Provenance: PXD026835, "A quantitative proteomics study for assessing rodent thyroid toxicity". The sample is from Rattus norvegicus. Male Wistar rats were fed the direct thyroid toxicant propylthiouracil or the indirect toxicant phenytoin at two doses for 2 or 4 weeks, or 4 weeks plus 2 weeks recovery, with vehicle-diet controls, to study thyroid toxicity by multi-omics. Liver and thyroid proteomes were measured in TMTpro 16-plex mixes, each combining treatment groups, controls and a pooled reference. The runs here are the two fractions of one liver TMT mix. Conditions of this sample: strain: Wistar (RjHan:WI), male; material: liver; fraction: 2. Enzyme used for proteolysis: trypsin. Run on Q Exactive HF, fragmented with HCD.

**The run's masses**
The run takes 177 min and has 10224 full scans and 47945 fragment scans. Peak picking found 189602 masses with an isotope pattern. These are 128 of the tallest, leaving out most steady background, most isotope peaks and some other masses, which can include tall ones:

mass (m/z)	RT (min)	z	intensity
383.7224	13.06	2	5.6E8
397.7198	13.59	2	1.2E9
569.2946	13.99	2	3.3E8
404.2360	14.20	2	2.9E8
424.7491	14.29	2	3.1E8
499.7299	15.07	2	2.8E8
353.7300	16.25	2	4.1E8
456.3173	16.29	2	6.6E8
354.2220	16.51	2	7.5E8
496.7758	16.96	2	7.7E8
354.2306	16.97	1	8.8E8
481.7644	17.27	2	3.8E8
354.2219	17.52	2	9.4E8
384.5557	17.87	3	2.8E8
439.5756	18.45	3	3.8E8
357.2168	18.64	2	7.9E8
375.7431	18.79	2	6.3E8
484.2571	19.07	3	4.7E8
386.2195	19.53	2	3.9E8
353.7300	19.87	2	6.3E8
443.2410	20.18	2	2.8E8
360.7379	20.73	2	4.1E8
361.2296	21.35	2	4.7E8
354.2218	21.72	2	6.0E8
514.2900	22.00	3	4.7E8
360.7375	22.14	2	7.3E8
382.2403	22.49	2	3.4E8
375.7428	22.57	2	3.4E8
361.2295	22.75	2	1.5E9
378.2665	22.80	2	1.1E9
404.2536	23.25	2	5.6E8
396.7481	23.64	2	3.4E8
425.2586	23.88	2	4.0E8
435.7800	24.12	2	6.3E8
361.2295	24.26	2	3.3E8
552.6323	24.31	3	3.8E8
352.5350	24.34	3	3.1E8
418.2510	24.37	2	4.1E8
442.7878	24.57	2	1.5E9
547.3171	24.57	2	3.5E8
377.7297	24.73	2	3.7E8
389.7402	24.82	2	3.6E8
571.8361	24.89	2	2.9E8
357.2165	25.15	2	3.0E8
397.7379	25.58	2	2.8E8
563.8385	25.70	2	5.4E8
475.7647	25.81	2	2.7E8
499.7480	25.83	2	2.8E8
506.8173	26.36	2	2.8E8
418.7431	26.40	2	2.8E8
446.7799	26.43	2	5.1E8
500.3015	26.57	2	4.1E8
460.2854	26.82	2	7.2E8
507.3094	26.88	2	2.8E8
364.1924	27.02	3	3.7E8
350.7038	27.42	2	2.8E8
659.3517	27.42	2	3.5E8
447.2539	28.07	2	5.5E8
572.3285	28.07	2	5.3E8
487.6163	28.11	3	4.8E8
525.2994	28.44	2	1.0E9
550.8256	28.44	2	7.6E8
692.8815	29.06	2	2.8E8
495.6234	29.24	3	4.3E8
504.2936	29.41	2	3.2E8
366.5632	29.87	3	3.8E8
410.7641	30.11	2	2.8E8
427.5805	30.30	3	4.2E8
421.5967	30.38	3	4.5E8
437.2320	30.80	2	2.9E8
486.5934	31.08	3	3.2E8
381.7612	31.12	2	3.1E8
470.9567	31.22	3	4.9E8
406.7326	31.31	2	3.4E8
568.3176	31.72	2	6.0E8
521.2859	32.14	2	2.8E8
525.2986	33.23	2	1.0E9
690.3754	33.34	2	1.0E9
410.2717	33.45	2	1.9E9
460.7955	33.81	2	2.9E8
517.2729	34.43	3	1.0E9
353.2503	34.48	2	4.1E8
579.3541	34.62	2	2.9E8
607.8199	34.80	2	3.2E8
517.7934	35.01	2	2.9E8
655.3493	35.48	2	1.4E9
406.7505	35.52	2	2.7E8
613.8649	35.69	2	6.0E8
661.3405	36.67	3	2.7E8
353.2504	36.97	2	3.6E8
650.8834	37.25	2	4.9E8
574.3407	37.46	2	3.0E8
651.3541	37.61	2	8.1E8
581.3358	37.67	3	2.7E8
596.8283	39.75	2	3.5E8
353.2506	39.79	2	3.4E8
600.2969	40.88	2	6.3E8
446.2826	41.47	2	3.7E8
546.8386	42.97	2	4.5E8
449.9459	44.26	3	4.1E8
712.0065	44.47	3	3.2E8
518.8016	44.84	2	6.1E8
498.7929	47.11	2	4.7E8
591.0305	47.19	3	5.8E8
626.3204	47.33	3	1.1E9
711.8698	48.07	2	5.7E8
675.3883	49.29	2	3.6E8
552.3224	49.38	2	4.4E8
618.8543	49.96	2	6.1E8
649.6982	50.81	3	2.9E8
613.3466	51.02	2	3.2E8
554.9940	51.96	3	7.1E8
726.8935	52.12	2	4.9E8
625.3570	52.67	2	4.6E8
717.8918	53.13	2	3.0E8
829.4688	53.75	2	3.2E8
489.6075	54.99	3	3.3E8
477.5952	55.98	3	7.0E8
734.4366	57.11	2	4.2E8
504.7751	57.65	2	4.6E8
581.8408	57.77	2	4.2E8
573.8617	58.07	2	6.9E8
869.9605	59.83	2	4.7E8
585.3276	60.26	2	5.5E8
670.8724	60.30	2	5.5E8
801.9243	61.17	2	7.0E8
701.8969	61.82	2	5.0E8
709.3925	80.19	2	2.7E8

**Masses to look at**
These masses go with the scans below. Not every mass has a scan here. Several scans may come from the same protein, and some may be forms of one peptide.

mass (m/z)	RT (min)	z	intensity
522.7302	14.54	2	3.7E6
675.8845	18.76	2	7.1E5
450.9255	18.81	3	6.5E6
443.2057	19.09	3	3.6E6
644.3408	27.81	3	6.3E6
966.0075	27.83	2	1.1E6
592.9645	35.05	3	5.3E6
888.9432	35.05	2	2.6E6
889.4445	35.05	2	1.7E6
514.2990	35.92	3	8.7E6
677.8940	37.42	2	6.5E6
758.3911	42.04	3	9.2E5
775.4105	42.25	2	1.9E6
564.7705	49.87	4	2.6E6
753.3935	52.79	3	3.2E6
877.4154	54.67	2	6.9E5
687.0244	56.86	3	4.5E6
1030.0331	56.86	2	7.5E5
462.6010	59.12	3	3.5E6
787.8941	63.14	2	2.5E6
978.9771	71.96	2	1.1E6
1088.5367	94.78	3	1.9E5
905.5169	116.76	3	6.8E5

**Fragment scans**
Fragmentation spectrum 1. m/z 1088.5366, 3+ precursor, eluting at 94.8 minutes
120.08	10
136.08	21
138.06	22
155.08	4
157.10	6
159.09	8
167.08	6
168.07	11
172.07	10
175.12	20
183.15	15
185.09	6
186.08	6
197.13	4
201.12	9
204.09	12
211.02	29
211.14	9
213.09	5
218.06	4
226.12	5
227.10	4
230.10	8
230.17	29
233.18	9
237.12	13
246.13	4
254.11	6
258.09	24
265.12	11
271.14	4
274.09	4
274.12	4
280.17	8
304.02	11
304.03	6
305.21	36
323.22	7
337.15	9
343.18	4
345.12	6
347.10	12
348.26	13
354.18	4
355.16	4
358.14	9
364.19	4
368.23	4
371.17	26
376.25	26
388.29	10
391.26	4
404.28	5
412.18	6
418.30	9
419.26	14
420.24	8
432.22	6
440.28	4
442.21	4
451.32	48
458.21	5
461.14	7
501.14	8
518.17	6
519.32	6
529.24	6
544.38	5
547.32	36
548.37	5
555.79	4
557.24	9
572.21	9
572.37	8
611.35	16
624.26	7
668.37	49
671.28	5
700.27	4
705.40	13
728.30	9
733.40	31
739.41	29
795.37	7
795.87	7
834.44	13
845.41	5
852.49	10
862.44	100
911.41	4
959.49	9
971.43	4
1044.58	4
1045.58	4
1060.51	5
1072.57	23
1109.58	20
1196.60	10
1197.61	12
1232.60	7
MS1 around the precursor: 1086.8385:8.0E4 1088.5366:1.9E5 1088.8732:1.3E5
Peptide call: [+304.2071]-NQWEPIC[+57.0215]GENGVTYISPC[+57.0215]LAGC[+57.0215]K[+304.2071] isolated at M+2 (confidence 65%); [+304.2071]-NQWEPIC[+57.0215]GEN[+0.9840]GVTYISPC[+57.0215]LAGC[+57.0215]K[+304.2071] isolated at M+1 (confidence 35%)
The 1 Da shift has two readings: isotope or deamidation.
From: Solute carrier organic anion transporter family member 1B2 (Slco1b2, Q9QZX8)
Fragment assignments, assuming the first:
| m/z | ion |
|---|---|
| 136.08 | immonium Y |
| 159.09 | immonium W |
| 271.14 | int. NGV |
| 305.21 | whole tag |
| 345.12 | int. SPC[+57.0215] |
| 347.10 | int. C[+57.0215]GE |
| 358.14 | int. GENG |
| 364.19 | int. VTY |
| 371.17 | int. PIC[+57.0215] |
| 391.26 | a1 |
| 419.26 | b1 |
| 442.21 | int. PC[+57.0215]LA |
| 451.32 | y1 |
| 458.21 | int. ISPC[+57.0215] |
| 461.14 | int. C[+57.0215]GEN |
| 519.32 | a2 |
| 547.32 | b2 |
| 557.24 | int. PIC[+57.0215]GE |
| 611.35 | y2 |
| 668.37 | y3 |
| 671.28 | int. PIC[+57.0215]GEN |
| 705.40 | a3 |
| 733.40 | b3 |
| 739.41 | y4 |
| 834.44 | a4 |
| 845.41 | b4-NH3 |
| 852.49 | y5 |
| 862.44 | b4 |
| 959.49 | b5 |
| 1044.58 | a6 |
| 1045.58 | a6 M+1 |
| 1072.57 | b6 |
| 1109.58 | y7 |
| 1196.60 | y8 |
| 1197.61 | y8 M+1 |
| 1232.60 | b7 |

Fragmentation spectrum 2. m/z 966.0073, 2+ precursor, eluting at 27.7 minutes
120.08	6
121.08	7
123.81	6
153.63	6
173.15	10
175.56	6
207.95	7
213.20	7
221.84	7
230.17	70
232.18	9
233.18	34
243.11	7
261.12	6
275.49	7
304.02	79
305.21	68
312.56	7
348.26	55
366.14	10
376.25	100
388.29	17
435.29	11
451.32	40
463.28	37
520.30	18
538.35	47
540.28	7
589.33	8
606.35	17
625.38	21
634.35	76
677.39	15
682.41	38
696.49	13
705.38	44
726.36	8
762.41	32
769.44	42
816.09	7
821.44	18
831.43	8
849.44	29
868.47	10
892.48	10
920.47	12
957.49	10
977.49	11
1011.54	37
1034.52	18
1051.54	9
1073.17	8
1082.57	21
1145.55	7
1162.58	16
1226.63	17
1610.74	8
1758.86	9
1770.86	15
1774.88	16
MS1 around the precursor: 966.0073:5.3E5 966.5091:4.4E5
Peptide call: [+304.2071]-ASGNAGSAGGQSGSSK[+304.2071] (confidence 99%)
From: Polymeric immunoglobulin receptor (Pigr, P15083)
Fragment assignments:
| m/z | ion |
|---|---|
| 243.11 | int. GNA |
| 305.21 | whole tag |
| 348.26 | a1 |
| 376.25 | b1 |
| 435.29 | a2 |
| 451.32 | y1 |
| 463.28 | b2 |
| 520.30 | b3 |
| 538.35 | y2 |
| 606.35 | a4 |
| 625.38 | y3 |
| 634.35 | b4 |
| 677.39 | a5 |
| 682.41 | y4 |
| 705.38 | b5 |
| 726.36 | y14-NH3 2+ |
| 762.41 | b6 |
| 769.44 | y5 |
| 821.44 | a7 |
| 831.43 | b7-H2O |
| 849.44 | b7 |
| 892.48 | a8 |
| 920.47 | b8 |
| 957.49 | parent-NH3 2+ |
| 977.49 | b9 |
| 1011.54 | y8 |
| 1034.52 | b10 |
| 1082.57 | y9 |
| 1145.55 | b11-NH3 |
| 1162.58 | b11 |
| 1226.63 | y11 |

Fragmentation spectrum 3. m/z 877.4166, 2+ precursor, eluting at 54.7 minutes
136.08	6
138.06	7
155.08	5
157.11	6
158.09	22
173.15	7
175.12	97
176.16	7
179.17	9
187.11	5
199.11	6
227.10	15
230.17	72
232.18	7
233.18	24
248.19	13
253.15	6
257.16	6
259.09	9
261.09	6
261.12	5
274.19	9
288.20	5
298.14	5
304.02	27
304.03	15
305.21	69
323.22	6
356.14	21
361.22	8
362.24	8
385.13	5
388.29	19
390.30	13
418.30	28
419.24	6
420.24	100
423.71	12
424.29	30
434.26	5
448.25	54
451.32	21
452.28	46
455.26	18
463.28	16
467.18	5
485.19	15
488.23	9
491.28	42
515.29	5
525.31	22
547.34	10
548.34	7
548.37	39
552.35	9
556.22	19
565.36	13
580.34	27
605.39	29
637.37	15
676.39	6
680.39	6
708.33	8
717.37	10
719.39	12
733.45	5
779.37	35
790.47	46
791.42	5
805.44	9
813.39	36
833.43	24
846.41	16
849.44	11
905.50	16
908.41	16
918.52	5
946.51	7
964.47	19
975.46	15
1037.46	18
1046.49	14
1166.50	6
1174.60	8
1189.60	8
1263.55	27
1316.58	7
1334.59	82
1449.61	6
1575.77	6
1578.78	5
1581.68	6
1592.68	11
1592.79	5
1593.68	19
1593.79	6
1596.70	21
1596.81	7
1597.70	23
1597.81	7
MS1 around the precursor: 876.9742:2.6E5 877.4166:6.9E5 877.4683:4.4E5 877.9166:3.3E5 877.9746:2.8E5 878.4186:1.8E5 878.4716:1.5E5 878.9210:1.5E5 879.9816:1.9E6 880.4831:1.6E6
Peptide call: [+304.2071]-DAPEEEAMESSVR (confidence 99%)
From: Polymeric immunoglobulin receptor (Pigr, P15083)
Fragment assignments:
| m/z | ion |
|---|---|
| 157.11 | y1-H2O |
| 158.09 | y1-NH3 |
| 175.12 | y1 |
| 257.16 | y2-NH3 |
| 274.19 | y2 |
| 298.14 | int. APE |
| 305.21 | whole tag |
| 356.14 | int. PEE |
| 361.22 | y3 |
| 420.24 | b1 |
| 448.25 | y4 |
| 463.28 | a2 |
| 485.19 | int. PEEE |
| 491.28 | b2 |
| 556.22 | int. PEEEA |
| 708.33 | y6 |
| 717.37 | b4 |
| 779.37 | y7 |
| 846.41 | b5 |
| 908.41 | y8 |
| 975.46 | b6 |
| 1037.46 | y9 |
| 1046.49 | b7 |
| 1166.50 | y10 |
| 1263.55 | y11 |
| 1316.58 | y12-H2O |
| 1334.59 | y12 |

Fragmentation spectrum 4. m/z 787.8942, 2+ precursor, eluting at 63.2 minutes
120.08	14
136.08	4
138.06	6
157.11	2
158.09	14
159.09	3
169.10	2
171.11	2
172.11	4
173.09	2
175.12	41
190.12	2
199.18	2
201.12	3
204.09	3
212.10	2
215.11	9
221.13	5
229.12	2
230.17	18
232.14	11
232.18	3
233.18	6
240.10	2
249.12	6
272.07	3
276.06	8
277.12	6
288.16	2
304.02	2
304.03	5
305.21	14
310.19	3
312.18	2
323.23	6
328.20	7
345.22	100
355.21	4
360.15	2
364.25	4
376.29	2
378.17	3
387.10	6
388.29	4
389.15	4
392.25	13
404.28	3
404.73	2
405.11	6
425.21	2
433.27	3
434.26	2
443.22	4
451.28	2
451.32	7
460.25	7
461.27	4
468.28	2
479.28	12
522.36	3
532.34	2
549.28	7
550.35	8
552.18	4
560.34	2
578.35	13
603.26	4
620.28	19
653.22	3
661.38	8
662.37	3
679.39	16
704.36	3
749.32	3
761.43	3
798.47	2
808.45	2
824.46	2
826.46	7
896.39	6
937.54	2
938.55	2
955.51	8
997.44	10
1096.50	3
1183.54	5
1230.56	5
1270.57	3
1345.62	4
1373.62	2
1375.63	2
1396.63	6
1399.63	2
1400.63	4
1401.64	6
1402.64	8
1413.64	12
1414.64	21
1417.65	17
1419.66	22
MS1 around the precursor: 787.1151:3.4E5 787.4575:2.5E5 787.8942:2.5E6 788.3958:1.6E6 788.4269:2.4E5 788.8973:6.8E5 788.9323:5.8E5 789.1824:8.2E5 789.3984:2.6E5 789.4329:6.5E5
Peptide call: [+304.2071]-SSVTFEC[+57.0215]DLGR (confidence 99%)
From: Polymeric immunoglobulin receptor (Pigr, P15083)
Fragment assignments:
| m/z | ion |
|---|---|
| 120.08 | immonium F |
| 157.11 | y1-H2O |
| 158.09 | y1-NH3 |
| 171.11 | int. LG |
| 175.12 | y1 |
| 201.12 | int. VT |
| 215.11 | y2-NH3 |
| 221.13 | int. TF-CO |
| 229.12 | int. DL |
| 232.14 | y2 |
| 249.12 | int. TF |
| 276.06 | int. C[+57.0215]D |
| 277.12 | int. FE |
| 288.16 | int. SVT |
| 305.21 | whole tag |
| 328.20 | y3-NH3 |
| 345.22 | y3 |
| 360.15 | int. TFE-H2O |
| 364.25 | a1 |
| 378.17 | int. TFE |
| 387.10 | int. EC[+57.0215]D-H2O |
| 389.15 | int. C[+57.0215]DL |
| 392.25 | b1 |
| 405.11 | int. EC[+57.0215]D |
| 443.22 | y4-NH3 |
| 451.28 | a2 |
| 460.25 | y4 |
| 461.27 | b2-H2O |
| 479.28 | b2 |
| 550.35 | a3 |
| 552.18 | int. FEC[+57.0215]D |
| 560.34 | b3-H2O |
| 578.35 | b3 |
| 603.26 | y5-NH3 |
| 620.28 | y5 |
| 661.38 | b4-H2O |
| 679.39 | b4 |
| 749.32 | y6 |
| 798.47 | a5 |
| 808.45 | b5-H2O |
| 826.46 | b5 |
| 896.39 | y7 |
| 955.51 | b6 |
| 997.44 | y8 |
| 1096.50 | y9 |
| 1183.54 | y10 |
| 1230.56 | b8 |

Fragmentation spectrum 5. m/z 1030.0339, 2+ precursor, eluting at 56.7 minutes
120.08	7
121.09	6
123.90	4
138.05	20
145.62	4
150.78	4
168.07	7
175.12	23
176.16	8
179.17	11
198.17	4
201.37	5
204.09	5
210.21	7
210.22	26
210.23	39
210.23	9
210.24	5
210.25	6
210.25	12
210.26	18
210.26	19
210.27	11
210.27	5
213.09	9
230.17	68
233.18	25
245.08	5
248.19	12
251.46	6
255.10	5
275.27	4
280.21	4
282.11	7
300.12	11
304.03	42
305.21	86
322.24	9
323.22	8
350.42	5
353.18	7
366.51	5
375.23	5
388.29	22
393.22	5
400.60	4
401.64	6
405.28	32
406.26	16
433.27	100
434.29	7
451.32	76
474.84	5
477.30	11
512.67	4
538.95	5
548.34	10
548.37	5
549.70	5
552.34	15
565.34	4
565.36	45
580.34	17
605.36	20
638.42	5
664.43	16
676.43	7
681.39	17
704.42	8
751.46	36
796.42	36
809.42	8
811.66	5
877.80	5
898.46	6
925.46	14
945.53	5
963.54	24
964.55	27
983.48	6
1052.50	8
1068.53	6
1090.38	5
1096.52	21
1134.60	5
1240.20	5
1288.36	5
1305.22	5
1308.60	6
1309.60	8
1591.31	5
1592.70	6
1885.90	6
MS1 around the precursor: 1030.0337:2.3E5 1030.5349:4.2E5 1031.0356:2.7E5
Peptide call: [+304.2071]-QFTDEGNPDSVNK[+304.2071] (confidence 99%)
From: Solute carrier organic anion transporter family member 1B2 (Slco1b2, Q9QZX8)
Fragment assignments:
| m/z | ion |
|---|---|
| 120.08 | immonium F |
| 282.11 | int. PDS-H2O |
| 300.12 | int. PDS |
| 305.21 | whole tag |
| 405.28 | a1 |
| 433.27 | b1 |
| 434.29 | y1-NH3 |
| 451.32 | y1 |
| 548.34 | y2-NH3 |
| 552.34 | a2 |
| 565.36 | y2 |
| 580.34 | b2 |
| 664.43 | y3 |
| 681.39 | b3 |
| 751.46 | y4 |
| 796.42 | b4 |
| 925.46 | b5 |
| 945.53 | y6-H2O |
| 963.54 | y6 |
| 964.55 | y6 M+1 |
| 1068.53 | a7 |
| 1096.52 | b7 |
| 1134.60 | y8 |
| 1308.60 | b9 |
| 1309.60 | b9 M+1 |

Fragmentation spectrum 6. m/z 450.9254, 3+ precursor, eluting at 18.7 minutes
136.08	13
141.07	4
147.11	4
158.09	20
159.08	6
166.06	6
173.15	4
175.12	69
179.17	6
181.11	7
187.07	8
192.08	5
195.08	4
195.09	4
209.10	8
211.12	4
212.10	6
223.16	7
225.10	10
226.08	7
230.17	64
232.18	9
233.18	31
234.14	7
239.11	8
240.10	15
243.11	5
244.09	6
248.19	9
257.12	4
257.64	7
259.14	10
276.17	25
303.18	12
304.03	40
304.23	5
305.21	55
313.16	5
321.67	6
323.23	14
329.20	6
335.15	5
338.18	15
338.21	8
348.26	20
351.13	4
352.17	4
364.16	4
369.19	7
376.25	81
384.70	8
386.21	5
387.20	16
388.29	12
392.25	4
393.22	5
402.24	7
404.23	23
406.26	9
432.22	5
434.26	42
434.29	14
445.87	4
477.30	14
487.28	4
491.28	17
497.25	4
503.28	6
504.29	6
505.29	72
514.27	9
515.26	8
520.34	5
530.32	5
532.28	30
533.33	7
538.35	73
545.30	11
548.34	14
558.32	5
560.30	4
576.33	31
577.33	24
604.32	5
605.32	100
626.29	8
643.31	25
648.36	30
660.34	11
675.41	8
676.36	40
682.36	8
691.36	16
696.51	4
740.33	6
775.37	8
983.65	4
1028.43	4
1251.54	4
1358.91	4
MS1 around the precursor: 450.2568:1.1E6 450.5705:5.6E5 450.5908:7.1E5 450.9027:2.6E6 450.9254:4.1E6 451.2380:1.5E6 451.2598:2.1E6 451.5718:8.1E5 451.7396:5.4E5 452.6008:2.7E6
Peptide call: [+304.2071]-EGNAHSK[+304.2071] (confidence 90%)
From: Polymeric immunoglobulin receptor (Pigr, P15083)
Fragment assignments:
| m/z | ion |
|---|---|
| 243.11 | int. GNA |
| 305.21 | whole tag |
| 329.20 | y3-H2O 2+ |
| 338.21 | y3 2+ |
| 406.26 | a1 |
| 434.26 | b1 |
| 434.29 | y1-NH3 |
| 491.28 | b2 |
| 520.34 | y2-H2O |
| 538.35 | y2 |
| 577.33 | a3 |
| 605.32 | b3 |
| 648.36 | a4 |
| 675.41 | y3 |
| 676.36 | b4 |

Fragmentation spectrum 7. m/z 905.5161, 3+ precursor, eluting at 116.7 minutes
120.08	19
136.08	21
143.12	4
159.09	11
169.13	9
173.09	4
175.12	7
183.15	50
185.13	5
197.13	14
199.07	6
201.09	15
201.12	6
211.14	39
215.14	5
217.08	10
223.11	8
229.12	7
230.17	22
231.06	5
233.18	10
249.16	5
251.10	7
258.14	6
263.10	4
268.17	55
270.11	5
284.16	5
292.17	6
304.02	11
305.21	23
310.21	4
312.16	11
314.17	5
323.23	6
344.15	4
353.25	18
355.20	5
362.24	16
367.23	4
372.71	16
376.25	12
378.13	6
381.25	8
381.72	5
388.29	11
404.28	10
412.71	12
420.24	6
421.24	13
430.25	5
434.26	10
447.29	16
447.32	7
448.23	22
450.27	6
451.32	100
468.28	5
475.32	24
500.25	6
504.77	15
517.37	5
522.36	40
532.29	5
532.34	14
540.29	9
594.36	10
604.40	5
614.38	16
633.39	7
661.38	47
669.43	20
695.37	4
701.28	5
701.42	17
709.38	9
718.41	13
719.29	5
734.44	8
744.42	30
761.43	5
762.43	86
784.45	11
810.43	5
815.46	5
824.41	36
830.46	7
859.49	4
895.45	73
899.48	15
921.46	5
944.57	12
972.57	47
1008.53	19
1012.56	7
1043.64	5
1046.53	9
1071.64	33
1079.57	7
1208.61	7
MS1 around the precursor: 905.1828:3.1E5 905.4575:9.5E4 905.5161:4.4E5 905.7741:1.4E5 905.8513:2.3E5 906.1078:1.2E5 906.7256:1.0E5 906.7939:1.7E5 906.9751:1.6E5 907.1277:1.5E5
Peptide call: [+304.2071]-GIGETPIVPLGISYLDDFAK[+304.2071] isolated at M+1 (confidence 99%)
From: Solute carrier organic anion transporter family member 1B2 (Slco1b2, Q9QZX8)
Fragment assignments:
| m/z | ion |
|---|---|
| 120.08 | immonium F |
| 136.08 | immonium Y |
| 258.14 | int. GIS |
| 268.17 | int. PLG |
| 305.21 | whole tag |
| 310.21 | int. PIV |
| 344.15 | int. LDD |
| 362.24 | b1 |
| 367.23 | int. VPLG |
| 378.13 | int. DDF |
| 381.25 | int. PLGI |
| 447.32 | a2 |
| 451.32 | y1 |
| 468.28 | int. PLGIS |
| 475.32 | b2 |
| 522.36 | y2 |
| 532.34 | b3 |
| 633.39 | a4 |
| 661.38 | b4 |
| 669.43 | y3 |
| 734.44 | a5 |
| 744.42 | b5-H2O |
| 762.43 | b5 |
| 784.45 | y4 |
| 859.49 | b6 |
| 899.48 | y5 |
| 944.57 | a7 |
| 972.57 | b7 |
| 1012.56 | y6 |
| 1043.64 | a8 |
| 1071.64 | b8 |

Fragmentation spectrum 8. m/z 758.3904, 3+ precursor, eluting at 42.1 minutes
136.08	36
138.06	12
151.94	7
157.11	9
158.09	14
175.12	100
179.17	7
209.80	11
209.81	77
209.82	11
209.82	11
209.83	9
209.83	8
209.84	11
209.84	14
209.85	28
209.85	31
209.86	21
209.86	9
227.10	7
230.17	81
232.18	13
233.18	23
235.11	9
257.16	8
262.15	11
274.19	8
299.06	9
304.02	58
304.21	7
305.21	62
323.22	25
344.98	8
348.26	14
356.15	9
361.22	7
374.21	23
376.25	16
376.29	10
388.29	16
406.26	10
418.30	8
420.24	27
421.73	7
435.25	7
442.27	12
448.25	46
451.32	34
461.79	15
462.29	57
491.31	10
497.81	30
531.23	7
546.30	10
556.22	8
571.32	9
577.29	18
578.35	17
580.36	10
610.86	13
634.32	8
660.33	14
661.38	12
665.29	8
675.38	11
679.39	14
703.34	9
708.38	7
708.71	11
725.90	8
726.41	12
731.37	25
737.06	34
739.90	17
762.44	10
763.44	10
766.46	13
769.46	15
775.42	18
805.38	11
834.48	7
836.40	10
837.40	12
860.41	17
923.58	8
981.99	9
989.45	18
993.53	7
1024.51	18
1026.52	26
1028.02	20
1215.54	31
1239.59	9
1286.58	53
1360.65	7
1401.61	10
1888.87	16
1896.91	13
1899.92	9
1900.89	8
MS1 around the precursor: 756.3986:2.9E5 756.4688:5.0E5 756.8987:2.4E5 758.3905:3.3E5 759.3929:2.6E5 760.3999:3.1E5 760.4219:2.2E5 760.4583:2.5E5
Compared with scan 3, the neutral mass is about 519.33 Da heavier. The peaks in common include scan 3's y1, y2, y3 and y4.
Peptide call: [+304.2071]-AK[+304.2071]DAPEEEAM[+15.9949]ESSVR (confidence 99%)
From: Polymeric immunoglobulin receptor (Pigr, P15083)
Fragment assignments:
| m/z | ion |
|---|---|
| 157.11 | y1-H2O |
| 158.09 | y1-NH3 |
| 175.12 | y1 |
| 257.16 | y2-NH3 |
| 274.19 | y2 |
| 305.21 | whole tag |
| 348.26 | a1 |
| 356.15 | int. PEE |
| 361.22 | y3 |
| 376.25 | b1 |
| 448.25 | y4 |
| 462.29 | b3 2+ |
| 497.81 | b4 2+ |
| 556.22 | int. PEEEA |
| 577.29 | y5 |
| 610.86 | b6 2+ |
| 660.33 | y6-CH4SO |
| 675.38 | b7 2+ |
| 731.37 | y7-CH4SO |
| 737.06 | parent-CH4SO 3+ |
| 739.90 | b8 2+ |
| 775.42 | b9 2+ |
| 860.41 | y8-CH4SO |
| 923.58 | b3 |
| 989.45 | y9-CH4SO |
| 1215.54 | y11-CH4SO |
| 1286.58 | y12-CH4SO |
| 1401.61 | y13-CH4SO |

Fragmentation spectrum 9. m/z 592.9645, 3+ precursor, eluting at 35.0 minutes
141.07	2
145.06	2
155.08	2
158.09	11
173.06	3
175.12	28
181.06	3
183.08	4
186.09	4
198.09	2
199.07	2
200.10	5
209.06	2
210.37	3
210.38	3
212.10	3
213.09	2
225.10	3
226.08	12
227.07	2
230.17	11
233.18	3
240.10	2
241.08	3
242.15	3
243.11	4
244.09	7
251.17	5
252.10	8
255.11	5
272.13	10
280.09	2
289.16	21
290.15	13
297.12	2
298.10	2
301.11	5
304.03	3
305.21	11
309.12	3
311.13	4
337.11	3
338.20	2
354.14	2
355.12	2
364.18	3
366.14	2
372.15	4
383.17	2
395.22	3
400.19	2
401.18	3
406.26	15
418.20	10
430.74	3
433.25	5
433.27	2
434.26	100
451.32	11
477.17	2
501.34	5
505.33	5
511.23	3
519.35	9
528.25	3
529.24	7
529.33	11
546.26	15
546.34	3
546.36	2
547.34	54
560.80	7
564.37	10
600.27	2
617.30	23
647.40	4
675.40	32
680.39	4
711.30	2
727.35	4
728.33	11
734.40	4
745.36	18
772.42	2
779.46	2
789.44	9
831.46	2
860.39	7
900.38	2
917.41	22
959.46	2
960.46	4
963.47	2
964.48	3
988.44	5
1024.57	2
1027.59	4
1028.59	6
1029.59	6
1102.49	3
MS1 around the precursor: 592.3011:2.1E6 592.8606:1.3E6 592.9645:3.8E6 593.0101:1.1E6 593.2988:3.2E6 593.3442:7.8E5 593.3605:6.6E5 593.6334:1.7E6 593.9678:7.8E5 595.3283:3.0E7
Peptide call: [+304.2071]-EIQNAGDQAQENR (confidence 99%)
From: Polymeric immunoglobulin receptor (Pigr, P15083)
Fragment assignments:
| m/z | ion |
|---|---|
| 145.06 | int. GD-CO |
| 158.09 | y1-NH3 |
| 173.06 | int. GD |
| 175.12 | y1 |
| 186.09 | int. NA |
| 200.10 | int. QA |
| 242.15 | int. IQ |
| 243.11 | int. QN |
| 244.09 | int. DQ |
| 272.13 | y2-NH3 |
| 289.16 | y2 |
| 301.11 | int. GDQ |
| 305.21 | whole tag |
| 354.14 | int. QEN-H2O |
| 364.18 | y6-H2O 2+ |
| 372.15 | int. QEN |
| 400.19 | y3-H2O |
| 401.18 | y3-NH3 |
| 406.26 | a1 |
| 418.20 | y3 |
| 434.26 | b1 |
| 519.35 | a2 |
| 528.25 | y4-H2O |
| 529.24 | y4-NH3 |
| 529.33 | b2-H2O |
| 546.26 | y4 |
| 547.34 | b2 |
| 600.27 | y5-NH3 |
| 617.30 | y5 |
| 647.40 | a3 |
| 675.40 | b3 |
| 727.35 | y6-H2O |
| 728.33 | y6-NH3 |
| 745.36 | y6 |
| 772.42 | b4-NH3 |
| 789.44 | b4 |
| 860.39 | y7 |
| 900.38 | y8-NH3 |
| 917.41 | y8 |
| 988.44 | y9 |
| 1102.49 | y10 |

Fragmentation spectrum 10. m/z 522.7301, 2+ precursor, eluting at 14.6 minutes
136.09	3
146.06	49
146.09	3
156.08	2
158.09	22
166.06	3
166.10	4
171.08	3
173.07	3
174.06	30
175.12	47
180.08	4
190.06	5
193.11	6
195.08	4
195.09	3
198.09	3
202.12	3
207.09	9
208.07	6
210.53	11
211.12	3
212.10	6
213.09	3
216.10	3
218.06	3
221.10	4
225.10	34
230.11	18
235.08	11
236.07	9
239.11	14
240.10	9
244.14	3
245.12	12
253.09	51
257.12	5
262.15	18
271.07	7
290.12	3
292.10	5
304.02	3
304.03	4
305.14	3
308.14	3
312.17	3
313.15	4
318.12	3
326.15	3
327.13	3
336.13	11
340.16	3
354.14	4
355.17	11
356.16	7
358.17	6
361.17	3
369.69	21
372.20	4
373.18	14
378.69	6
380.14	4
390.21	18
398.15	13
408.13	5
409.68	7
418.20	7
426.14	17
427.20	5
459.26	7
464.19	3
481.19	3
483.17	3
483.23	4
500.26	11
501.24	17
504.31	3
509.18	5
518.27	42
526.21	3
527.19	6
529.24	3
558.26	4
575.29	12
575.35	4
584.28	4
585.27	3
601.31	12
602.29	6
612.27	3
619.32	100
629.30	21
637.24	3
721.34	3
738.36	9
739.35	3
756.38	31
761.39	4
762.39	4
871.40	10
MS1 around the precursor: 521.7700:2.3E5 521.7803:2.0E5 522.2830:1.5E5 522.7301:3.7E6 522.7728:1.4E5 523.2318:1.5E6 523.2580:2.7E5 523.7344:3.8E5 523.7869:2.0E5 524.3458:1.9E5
Peptide call: [+42.0106]-MDHTQQSR (confidence 99%)
From: Solute carrier organic anion transporter family member 1B2 (Slco1b2, Q9QZX8)
Fragment assignments:
| m/z | ion |
|---|---|
| 146.06 | a1 |
| 158.09 | y1-NH3 |
| 174.06 | b1 |
| 175.12 | y1 |
| 198.09 | int. QS-H2O |
| 202.12 | int. TQ-CO |
| 211.12 | int. HT-CO |
| 212.10 | int. TQ-H2O |
| 216.10 | int. QS |
| 221.10 | int. HT-H2O |
| 225.10 | int. DH-CO |
| 230.11 | int. TQ |
| 239.11 | int. HT |
| 244.14 | y2-H2O |
| 245.12 | y2-NH3 |
| 253.09 | int. DH |
| 257.12 | int. QQ |
| 262.15 | y2 |
| 271.07 | b2-H2O |
| 336.13 | int. DHT-H2O |
| 340.16 | int. TQQ-H2O |
| 354.14 | int. DHT |
| 358.17 | int. TQQ |
| 369.69 | y6-H2O 2+ |
| 372.20 | y3-H2O |
| 373.18 | y3-NH3 |
| 378.69 | y6 2+ |
| 390.21 | y3 |
| 398.15 | a3 |
| 408.13 | b3-H2O |
| 426.14 | b3 |
| 427.20 | y7-H2O 2+ |
| 500.26 | y4-H2O |
| 501.24 | y4-NH3 |
| 509.18 | b4-H2O |
| 518.27 | y4 |
| 527.19 | b4 |
| 601.31 | y5-H2O |
| 602.29 | y5-NH3 |
| 619.32 | y5 |
| 637.24 | b5-H2O |
| 738.36 | y6-H2O |
| 739.35 | y6-NH3 |
| 756.38 | y6 |
| 871.40 | y7 |

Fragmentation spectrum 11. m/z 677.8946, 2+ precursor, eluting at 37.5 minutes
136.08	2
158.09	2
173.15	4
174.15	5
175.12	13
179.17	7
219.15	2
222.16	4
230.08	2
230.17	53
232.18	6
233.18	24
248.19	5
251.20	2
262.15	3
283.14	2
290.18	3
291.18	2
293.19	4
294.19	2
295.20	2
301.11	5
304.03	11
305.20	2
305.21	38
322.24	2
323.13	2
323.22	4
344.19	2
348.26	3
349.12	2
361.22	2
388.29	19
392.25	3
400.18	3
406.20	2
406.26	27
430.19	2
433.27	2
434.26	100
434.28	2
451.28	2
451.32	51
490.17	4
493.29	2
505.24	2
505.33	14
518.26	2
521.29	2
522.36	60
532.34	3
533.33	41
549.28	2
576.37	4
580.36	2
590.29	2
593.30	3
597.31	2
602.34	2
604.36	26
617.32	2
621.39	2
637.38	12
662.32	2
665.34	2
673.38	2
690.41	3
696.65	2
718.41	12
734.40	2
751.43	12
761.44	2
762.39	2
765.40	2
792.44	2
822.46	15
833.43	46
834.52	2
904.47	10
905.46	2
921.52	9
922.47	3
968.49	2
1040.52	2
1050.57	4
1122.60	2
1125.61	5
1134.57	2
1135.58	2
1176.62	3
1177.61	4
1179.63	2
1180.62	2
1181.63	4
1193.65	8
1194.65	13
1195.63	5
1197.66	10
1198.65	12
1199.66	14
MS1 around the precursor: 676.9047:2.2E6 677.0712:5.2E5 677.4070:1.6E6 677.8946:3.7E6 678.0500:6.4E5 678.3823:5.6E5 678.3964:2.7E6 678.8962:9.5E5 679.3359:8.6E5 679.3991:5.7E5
Peptide call: [+304.2071]-EVANDAK[+304.2071] (confidence 99%)
From: Polymeric immunoglobulin receptor (Pigr, P15083)
Fragment assignments:
| m/z | ion |
|---|---|
| 230.08 | int. ND |
| 301.11 | int. AND |
| 305.21 | whole tag |
| 400.18 | int. VAND |
| 406.26 | a1 |
| 434.26 | b1 |
| 451.32 | y1 |
| 505.33 | a2 |
| 522.36 | y2 |
| 533.33 | b2 |
| 576.37 | a3 |
| 604.36 | b3 |
| 637.38 | y3 |
| 690.41 | a4 |
| 718.41 | b4 |
| 734.40 | y4-NH3 |
| 751.43 | y4 |
| 822.46 | y5 |
| 833.43 | b5 |
| 904.47 | b6 |
| 921.52 | y6 |

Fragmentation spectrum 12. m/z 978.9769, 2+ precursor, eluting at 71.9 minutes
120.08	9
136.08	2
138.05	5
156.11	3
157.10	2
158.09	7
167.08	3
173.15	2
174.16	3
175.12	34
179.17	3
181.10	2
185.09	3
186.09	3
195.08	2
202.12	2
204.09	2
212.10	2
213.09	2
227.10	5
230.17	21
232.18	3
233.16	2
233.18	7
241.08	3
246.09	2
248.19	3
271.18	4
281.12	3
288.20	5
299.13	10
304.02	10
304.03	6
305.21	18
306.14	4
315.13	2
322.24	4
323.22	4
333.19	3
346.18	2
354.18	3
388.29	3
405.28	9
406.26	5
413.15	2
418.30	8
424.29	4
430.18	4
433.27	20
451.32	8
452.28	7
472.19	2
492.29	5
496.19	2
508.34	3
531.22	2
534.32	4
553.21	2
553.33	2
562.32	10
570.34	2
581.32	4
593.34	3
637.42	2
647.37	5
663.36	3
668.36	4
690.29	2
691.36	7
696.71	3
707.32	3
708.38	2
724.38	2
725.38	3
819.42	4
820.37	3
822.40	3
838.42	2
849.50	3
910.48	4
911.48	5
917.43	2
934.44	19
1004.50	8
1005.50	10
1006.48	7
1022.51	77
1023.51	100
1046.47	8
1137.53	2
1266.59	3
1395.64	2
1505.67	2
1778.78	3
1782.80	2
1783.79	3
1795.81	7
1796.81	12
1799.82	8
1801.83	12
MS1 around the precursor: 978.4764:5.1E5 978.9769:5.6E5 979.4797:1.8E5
Peptide call: [+304.2071]-QEEQDPSNMTGFLR isolated at M+1 (confidence 99%)
From: Solute carrier organic anion transporter family member 1B2 (Slco1b2, Q9QZX8)
Fragment assignments:
| m/z | ion |
|---|---|
| 120.08 | immonium F |
| 158.09 | y1-NH3 |
| 175.12 | y1 |
| 271.18 | y2-NH3 |
| 281.12 | int. PSN-H2O |
| 288.20 | y2 |
| 299.13 | int. PSN |
| 305.21 | whole tag |
| 306.14 | int. TGF |
| 405.28 | a1 |
| 430.18 | int. PSNM |
| 433.27 | b1 |
| 492.29 | y4 |
| 531.22 | int. PSNMT |
| 534.32 | a2 |
| 562.32 | b2 |
| 593.34 | y5 |
| 663.36 | a3 |
| 691.36 | b3 |
| 724.38 | y6 |
| 725.38 | y6 M+1 |
| 819.42 | b4 |
| 838.42 | y7 |
| 934.44 | b5 |
| 1004.50 | y9-H2O |
| 1005.50 | y9-H2O M+1 |
| 1022.51 | y9 |
| 1023.51 | y9 M+1 |
| 1137.53 | y10 |
| 1505.67 | y13-H2O |

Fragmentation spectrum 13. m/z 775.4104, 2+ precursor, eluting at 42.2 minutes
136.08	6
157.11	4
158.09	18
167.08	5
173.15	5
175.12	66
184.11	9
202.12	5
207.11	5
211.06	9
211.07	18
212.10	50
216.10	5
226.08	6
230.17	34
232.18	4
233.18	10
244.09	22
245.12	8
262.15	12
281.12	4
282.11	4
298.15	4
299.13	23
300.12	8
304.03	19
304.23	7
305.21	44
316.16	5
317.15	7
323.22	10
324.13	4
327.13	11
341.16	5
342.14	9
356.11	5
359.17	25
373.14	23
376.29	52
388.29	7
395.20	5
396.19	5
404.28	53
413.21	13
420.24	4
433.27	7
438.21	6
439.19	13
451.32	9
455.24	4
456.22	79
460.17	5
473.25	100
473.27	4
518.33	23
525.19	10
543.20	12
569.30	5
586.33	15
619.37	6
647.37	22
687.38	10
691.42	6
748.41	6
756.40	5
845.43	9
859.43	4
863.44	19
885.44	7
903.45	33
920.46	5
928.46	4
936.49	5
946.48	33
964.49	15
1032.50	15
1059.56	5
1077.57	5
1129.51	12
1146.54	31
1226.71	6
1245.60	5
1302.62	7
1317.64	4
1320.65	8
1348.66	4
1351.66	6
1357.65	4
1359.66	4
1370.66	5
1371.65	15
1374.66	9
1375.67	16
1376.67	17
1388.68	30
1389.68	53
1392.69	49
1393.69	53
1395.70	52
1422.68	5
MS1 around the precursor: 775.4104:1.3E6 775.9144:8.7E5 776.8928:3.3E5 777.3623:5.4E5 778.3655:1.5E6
Peptide call: [+304.2071]-VNEESTIPNSR (confidence 99%)
From: Polymeric immunoglobulin receptor (Pigr, P15083)
Fragment assignments:
| m/z | ion |
|---|---|
| 157.11 | y1-H2O |
| 158.09 | y1-NH3 |
| 175.12 | y1 |
| 184.11 | int. PN-CO |
| 212.10 | int. PN |
| 216.10 | int. NE-CO |
| 226.08 | int. NE-H2O |
| 244.09 | int. NE |
| 245.12 | y2-NH3 |
| 262.15 | y2 |
| 281.12 | int. PNS-H2O |
| 299.13 | int. PNS |
| 305.21 | whole tag |
| 359.17 | y3-NH3 |
| 373.14 | int. NEE |
| 376.29 | a1 |
| 404.28 | b1 |
| 455.24 | y4-H2O |
| 456.22 | y4-NH3 |
| 460.17 | int. NEES |
| 473.25 | y4 |
| 518.33 | b2 |
| 569.30 | y5-NH3 |
| 586.33 | y5 |
| 619.37 | a3 |
| 647.37 | b3 |
| 687.38 | y6 |
| 756.40 | y7-H2O |
| 845.43 | b5-H2O |
| 863.44 | b5 |
| 885.44 | y8-H2O |
| 903.45 | y8 |
| 936.49 | a6 |
| 946.48 | b6-H2O |
| 964.49 | b6 |
| 1032.50 | y9 |
| 1059.56 | b7-H2O |
| 1077.57 | b7 |
| 1129.51 | y10-NH3 |
| 1146.54 | y10 |

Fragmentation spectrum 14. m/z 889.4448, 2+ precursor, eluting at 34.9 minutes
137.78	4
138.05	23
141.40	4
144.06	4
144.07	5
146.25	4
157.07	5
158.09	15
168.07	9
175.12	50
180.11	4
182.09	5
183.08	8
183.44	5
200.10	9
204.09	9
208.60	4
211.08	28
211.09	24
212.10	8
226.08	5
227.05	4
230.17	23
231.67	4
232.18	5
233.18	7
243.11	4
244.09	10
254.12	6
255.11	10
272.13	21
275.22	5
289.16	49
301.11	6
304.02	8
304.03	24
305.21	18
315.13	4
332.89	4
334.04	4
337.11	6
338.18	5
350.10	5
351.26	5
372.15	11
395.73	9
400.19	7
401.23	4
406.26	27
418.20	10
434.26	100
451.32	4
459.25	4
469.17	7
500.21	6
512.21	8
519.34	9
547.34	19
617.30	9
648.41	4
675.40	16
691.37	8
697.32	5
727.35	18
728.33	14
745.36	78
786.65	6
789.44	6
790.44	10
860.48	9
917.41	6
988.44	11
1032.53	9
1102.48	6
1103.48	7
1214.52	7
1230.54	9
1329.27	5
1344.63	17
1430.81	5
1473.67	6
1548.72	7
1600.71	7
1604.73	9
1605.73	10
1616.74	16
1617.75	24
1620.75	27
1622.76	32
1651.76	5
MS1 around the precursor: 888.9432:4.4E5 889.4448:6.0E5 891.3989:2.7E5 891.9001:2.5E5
Peptide call: [+304.2071]-EIQNAGDQAQENR isolated at M+1 (confidence 99%)
From: Polymeric immunoglobulin receptor (Pigr, P15083)
Fragment assignments:
| m/z | ion |
|---|---|
| 158.09 | y1-NH3 |
| 175.12 | y1 |
| 200.10 | int. QA |
| 243.11 | int. QN |
| 244.09 | int. DQ |
| 272.13 | y2-NH3 |
| 289.16 | y2 |
| 301.11 | int. GDQ |
| 305.21 | whole tag |
| 315.13 | int. DQA |
| 372.15 | int. QEN |
| 400.19 | y3-H2O |
| 406.26 | a1 |
| 418.20 | y3 |
| 434.26 | b1 |
| 519.34 | a2 |
| 547.34 | b2 |
| 617.30 | y5 |
| 675.40 | b3 |
| 727.35 | y6-H2O |
| 728.33 | y6-NH3 |
| 745.36 | y6 |
| 789.44 | b4 |
| 790.44 | b4 M+1 |
| 860.48 | b5 |
| 917.41 | y8 |
| 988.44 | y9 |
| 1032.53 | b7 |
| 1102.48 | y10 |
| 1103.48 | y10 M+1 |
| 1230.54 | y11 |

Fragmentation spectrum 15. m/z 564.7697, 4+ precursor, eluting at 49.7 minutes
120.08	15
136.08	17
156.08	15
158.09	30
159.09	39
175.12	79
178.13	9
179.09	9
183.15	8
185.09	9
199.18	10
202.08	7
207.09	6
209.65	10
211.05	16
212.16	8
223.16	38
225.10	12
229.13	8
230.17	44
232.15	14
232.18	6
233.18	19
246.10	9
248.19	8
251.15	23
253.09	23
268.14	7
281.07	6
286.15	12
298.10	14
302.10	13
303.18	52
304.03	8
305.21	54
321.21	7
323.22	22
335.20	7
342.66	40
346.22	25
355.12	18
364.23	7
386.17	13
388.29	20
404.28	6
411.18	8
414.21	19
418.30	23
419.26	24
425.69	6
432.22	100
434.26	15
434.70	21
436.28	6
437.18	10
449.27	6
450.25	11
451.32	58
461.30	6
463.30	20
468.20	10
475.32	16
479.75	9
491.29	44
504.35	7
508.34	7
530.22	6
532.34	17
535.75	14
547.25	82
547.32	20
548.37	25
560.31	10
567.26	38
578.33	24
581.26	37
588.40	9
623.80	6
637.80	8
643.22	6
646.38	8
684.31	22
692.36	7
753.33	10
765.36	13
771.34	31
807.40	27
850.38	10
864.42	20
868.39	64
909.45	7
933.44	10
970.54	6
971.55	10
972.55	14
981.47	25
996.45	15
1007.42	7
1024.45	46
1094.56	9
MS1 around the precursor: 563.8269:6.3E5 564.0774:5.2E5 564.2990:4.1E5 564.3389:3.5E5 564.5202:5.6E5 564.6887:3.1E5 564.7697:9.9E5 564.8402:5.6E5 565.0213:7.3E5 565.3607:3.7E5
Peptide call: [+304.2071]-WSNDGC[+57.0215]HILPSHDEGAR isolated at M+1 (confidence 99%)
From: Polymeric immunoglobulin receptor (Pigr, P15083)
Fragment assignments:
| m/z | ion |
|---|---|
| 158.09 | y1-NH3 |
| 159.09 | immonium W |
| 175.12 | y1 |
| 185.09 | int. PS |
| 202.08 | int. SN |
| 207.09 | int. SH-H2O |
| 223.16 | int. HI-CO |
| 225.10 | int. SH |
| 229.13 | y2-NH3 |
| 251.15 | int. HI |
| 253.09 | int. HD |
| 286.15 | y3-NH3 |
| 298.10 | int. C[+57.0215]H |
| 302.10 | int. DEG |
| 303.18 | y3 |
| 305.21 | whole tag |
| 342.66 | y6 2+ |
| 355.12 | int. GC[+57.0215]H |
| 364.23 | int. HIL |
| 386.17 | y7 2+ |
| 411.18 | int. C[+57.0215]HI |
| 414.21 | y4-H2O |
| 425.69 | y8-H2O 2+ |
| 432.22 | y4 |
| 434.70 | y8 2+ |
| 437.18 | int. PSHD |
| 463.30 | a1 |
| 468.20 | int. GC[+57.0215]HI |
| 491.29 | b1 |
| 530.22 | y5-NH3 |
| 547.25 | y5 |
| 560.31 | b2-H2O |
| 578.33 | b2 |
| 581.26 | b7 2+ |
| 637.80 | b8 2+ |
| 684.31 | y6 |
| 692.36 | b3 |
| 753.33 | y7-H2O |
| 771.34 | y7 |
| 807.40 | b4 |
| 850.38 | y8-H2O |
| 864.42 | b5 |
| 868.39 | y8 |
| 981.47 | y9 |
| 996.45 | b15-H2O 2+ |
| 1007.42 | b6-NH3 |
| 1024.45 | b6 |
| 1094.56 | y10 |

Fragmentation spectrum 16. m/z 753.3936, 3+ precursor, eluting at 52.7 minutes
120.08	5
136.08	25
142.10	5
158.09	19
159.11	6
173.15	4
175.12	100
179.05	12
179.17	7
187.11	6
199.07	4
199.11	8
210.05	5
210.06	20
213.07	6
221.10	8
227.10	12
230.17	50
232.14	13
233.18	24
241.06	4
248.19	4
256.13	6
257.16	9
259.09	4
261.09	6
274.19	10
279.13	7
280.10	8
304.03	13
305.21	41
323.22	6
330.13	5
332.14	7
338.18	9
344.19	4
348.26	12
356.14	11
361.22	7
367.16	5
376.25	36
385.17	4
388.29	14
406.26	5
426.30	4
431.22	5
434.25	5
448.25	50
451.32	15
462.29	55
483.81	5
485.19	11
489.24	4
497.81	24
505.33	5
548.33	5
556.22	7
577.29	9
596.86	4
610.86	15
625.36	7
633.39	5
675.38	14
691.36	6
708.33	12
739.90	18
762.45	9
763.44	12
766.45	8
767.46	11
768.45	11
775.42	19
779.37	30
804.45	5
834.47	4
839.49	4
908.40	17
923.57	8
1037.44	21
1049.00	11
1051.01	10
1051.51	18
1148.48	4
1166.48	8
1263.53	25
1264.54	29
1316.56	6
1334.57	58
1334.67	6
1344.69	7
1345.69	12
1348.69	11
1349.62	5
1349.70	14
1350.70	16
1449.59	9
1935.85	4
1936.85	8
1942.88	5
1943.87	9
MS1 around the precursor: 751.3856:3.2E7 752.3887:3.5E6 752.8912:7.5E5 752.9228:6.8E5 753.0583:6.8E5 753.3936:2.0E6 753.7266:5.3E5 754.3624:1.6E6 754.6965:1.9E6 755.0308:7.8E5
Peptide call: [+304.2071]-AK[+304.2071]DAPEEEAMESSVR isolated at M+1 (confidence 99%)
From: Polymeric immunoglobulin receptor (Pigr, P15083)
Fragment assignments:
| m/z | ion |
|---|---|
| 158.09 | y1-NH3 |
| 159.11 | int. SV-CO |
| 175.12 | y1 |
| 187.11 | int. SV |
| 199.11 | int. PE-CO |
| 227.10 | int. PE |
| 257.16 | y2-NH3 |
| 259.09 | int. EE |
| 261.09 | int. ME |
| 274.19 | y2 |
| 305.21 | whole tag |
| 330.13 | int. EEA |
| 344.19 | y3-NH3 |
| 348.26 | a1 |
| 356.14 | int. PEE |
| 361.22 | y3 |
| 376.25 | b1 |
| 431.22 | y4-NH3 |
| 448.25 | y4 |
| 462.29 | b3 2+ |
| 485.19 | int. PEEE |
| 497.81 | b4 2+ |
| 548.33 | int. K[+304.2071]D |
| 556.22 | int. PEEEA |
| 577.29 | y5 |
| 610.86 | b6 2+ |
| 675.38 | b7 2+ |
| 708.33 | y6 |
| 739.90 | b8 2+ |
| 775.42 | b9 2+ |
| 779.37 | y7 |

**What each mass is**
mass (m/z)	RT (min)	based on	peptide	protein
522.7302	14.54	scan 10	[+42.0106]-MDHTQQSR	Slco1b2
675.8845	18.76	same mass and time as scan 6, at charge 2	[+304.2071]-EGNAHSK[+304.2071]	Pigr
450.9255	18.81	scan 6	[+304.2071]-EGNAHSK[+304.2071]	Pigr
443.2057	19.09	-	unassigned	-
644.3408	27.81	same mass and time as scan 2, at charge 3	[+304.2071]-ASGNAGSAGGQSGSSK[+304.2071]	Pigr
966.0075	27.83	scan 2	[+304.2071]-ASGNAGSAGGQSGSSK[+304.2071]	Pigr
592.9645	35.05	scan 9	[+304.2071]-EIQNAGDQAQENR	Pigr
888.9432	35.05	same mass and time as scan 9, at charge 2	[+304.2071]-EIQNAGDQAQENR	Pigr
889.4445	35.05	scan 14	[+304.2071]-EIQNAGDQAQENR isolated at M+1	Pigr
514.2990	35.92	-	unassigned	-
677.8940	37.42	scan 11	[+304.2071]-EVANDAK[+304.2071]	Pigr
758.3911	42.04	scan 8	[+304.2071]-AK[+304.2071]DAPEEEAM[+15.9949]ESSVR	Pigr
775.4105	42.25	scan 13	[+304.2071]-VNEESTIPNSR	Pigr
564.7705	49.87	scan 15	[+304.2071]-WSNDGC[+57.0215]HILPSHDEGAR isolated at M+1	Pigr
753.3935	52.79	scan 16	[+304.2071]-AK[+304.2071]DAPEEEAMESSVR isolated at M+1	Pigr
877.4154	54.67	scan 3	[+304.2071]-DAPEEEAMESSVR	Pigr
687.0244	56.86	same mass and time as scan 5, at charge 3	[+304.2071]-QFTDEGNPDSVNK[+304.2071]	Slco1b2
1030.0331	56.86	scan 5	[+304.2071]-QFTDEGNPDSVNK[+304.2071]	Slco1b2
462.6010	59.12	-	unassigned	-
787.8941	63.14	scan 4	[+304.2071]-SSVTFEC[+57.0215]DLGR	Pigr
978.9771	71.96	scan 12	[+304.2071]-QEEQDPSNMTGFLR isolated at M+1	Slco1b2
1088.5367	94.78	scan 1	[+304.2071]-NQWEPIC[+57.0215]GENGVTYISPC[+57.0215]LAGC[+57.0215]K[+304.2071] isolated at M+2 (uncertain)	Slco1b2
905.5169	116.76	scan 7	[+304.2071]-GIGETPIVPLGISYLDDFAK[+304.2071] isolated at M+1	Slco1b2

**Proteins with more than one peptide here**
- Scans 1, 5, 7, 10 and 12: 5 peptides of Solute carrier organic anion transporter family member 1B2 (Slco1b2, Q9QZX8). These scans cover residues 1-8, 179-198, 311-324, 465-487 and 658-670 of its 687 residues.
- Scans 2, 3, 4, 6, 8, 9, 11, 13, 14, 15 and 16: 9 peptides of Polymeric immunoglobulin receptor (Pigr, P15083). These scans cover residues 156-162, 251-268, 345-355, 500-516, 583-597 and 615-643 of its 769 residues.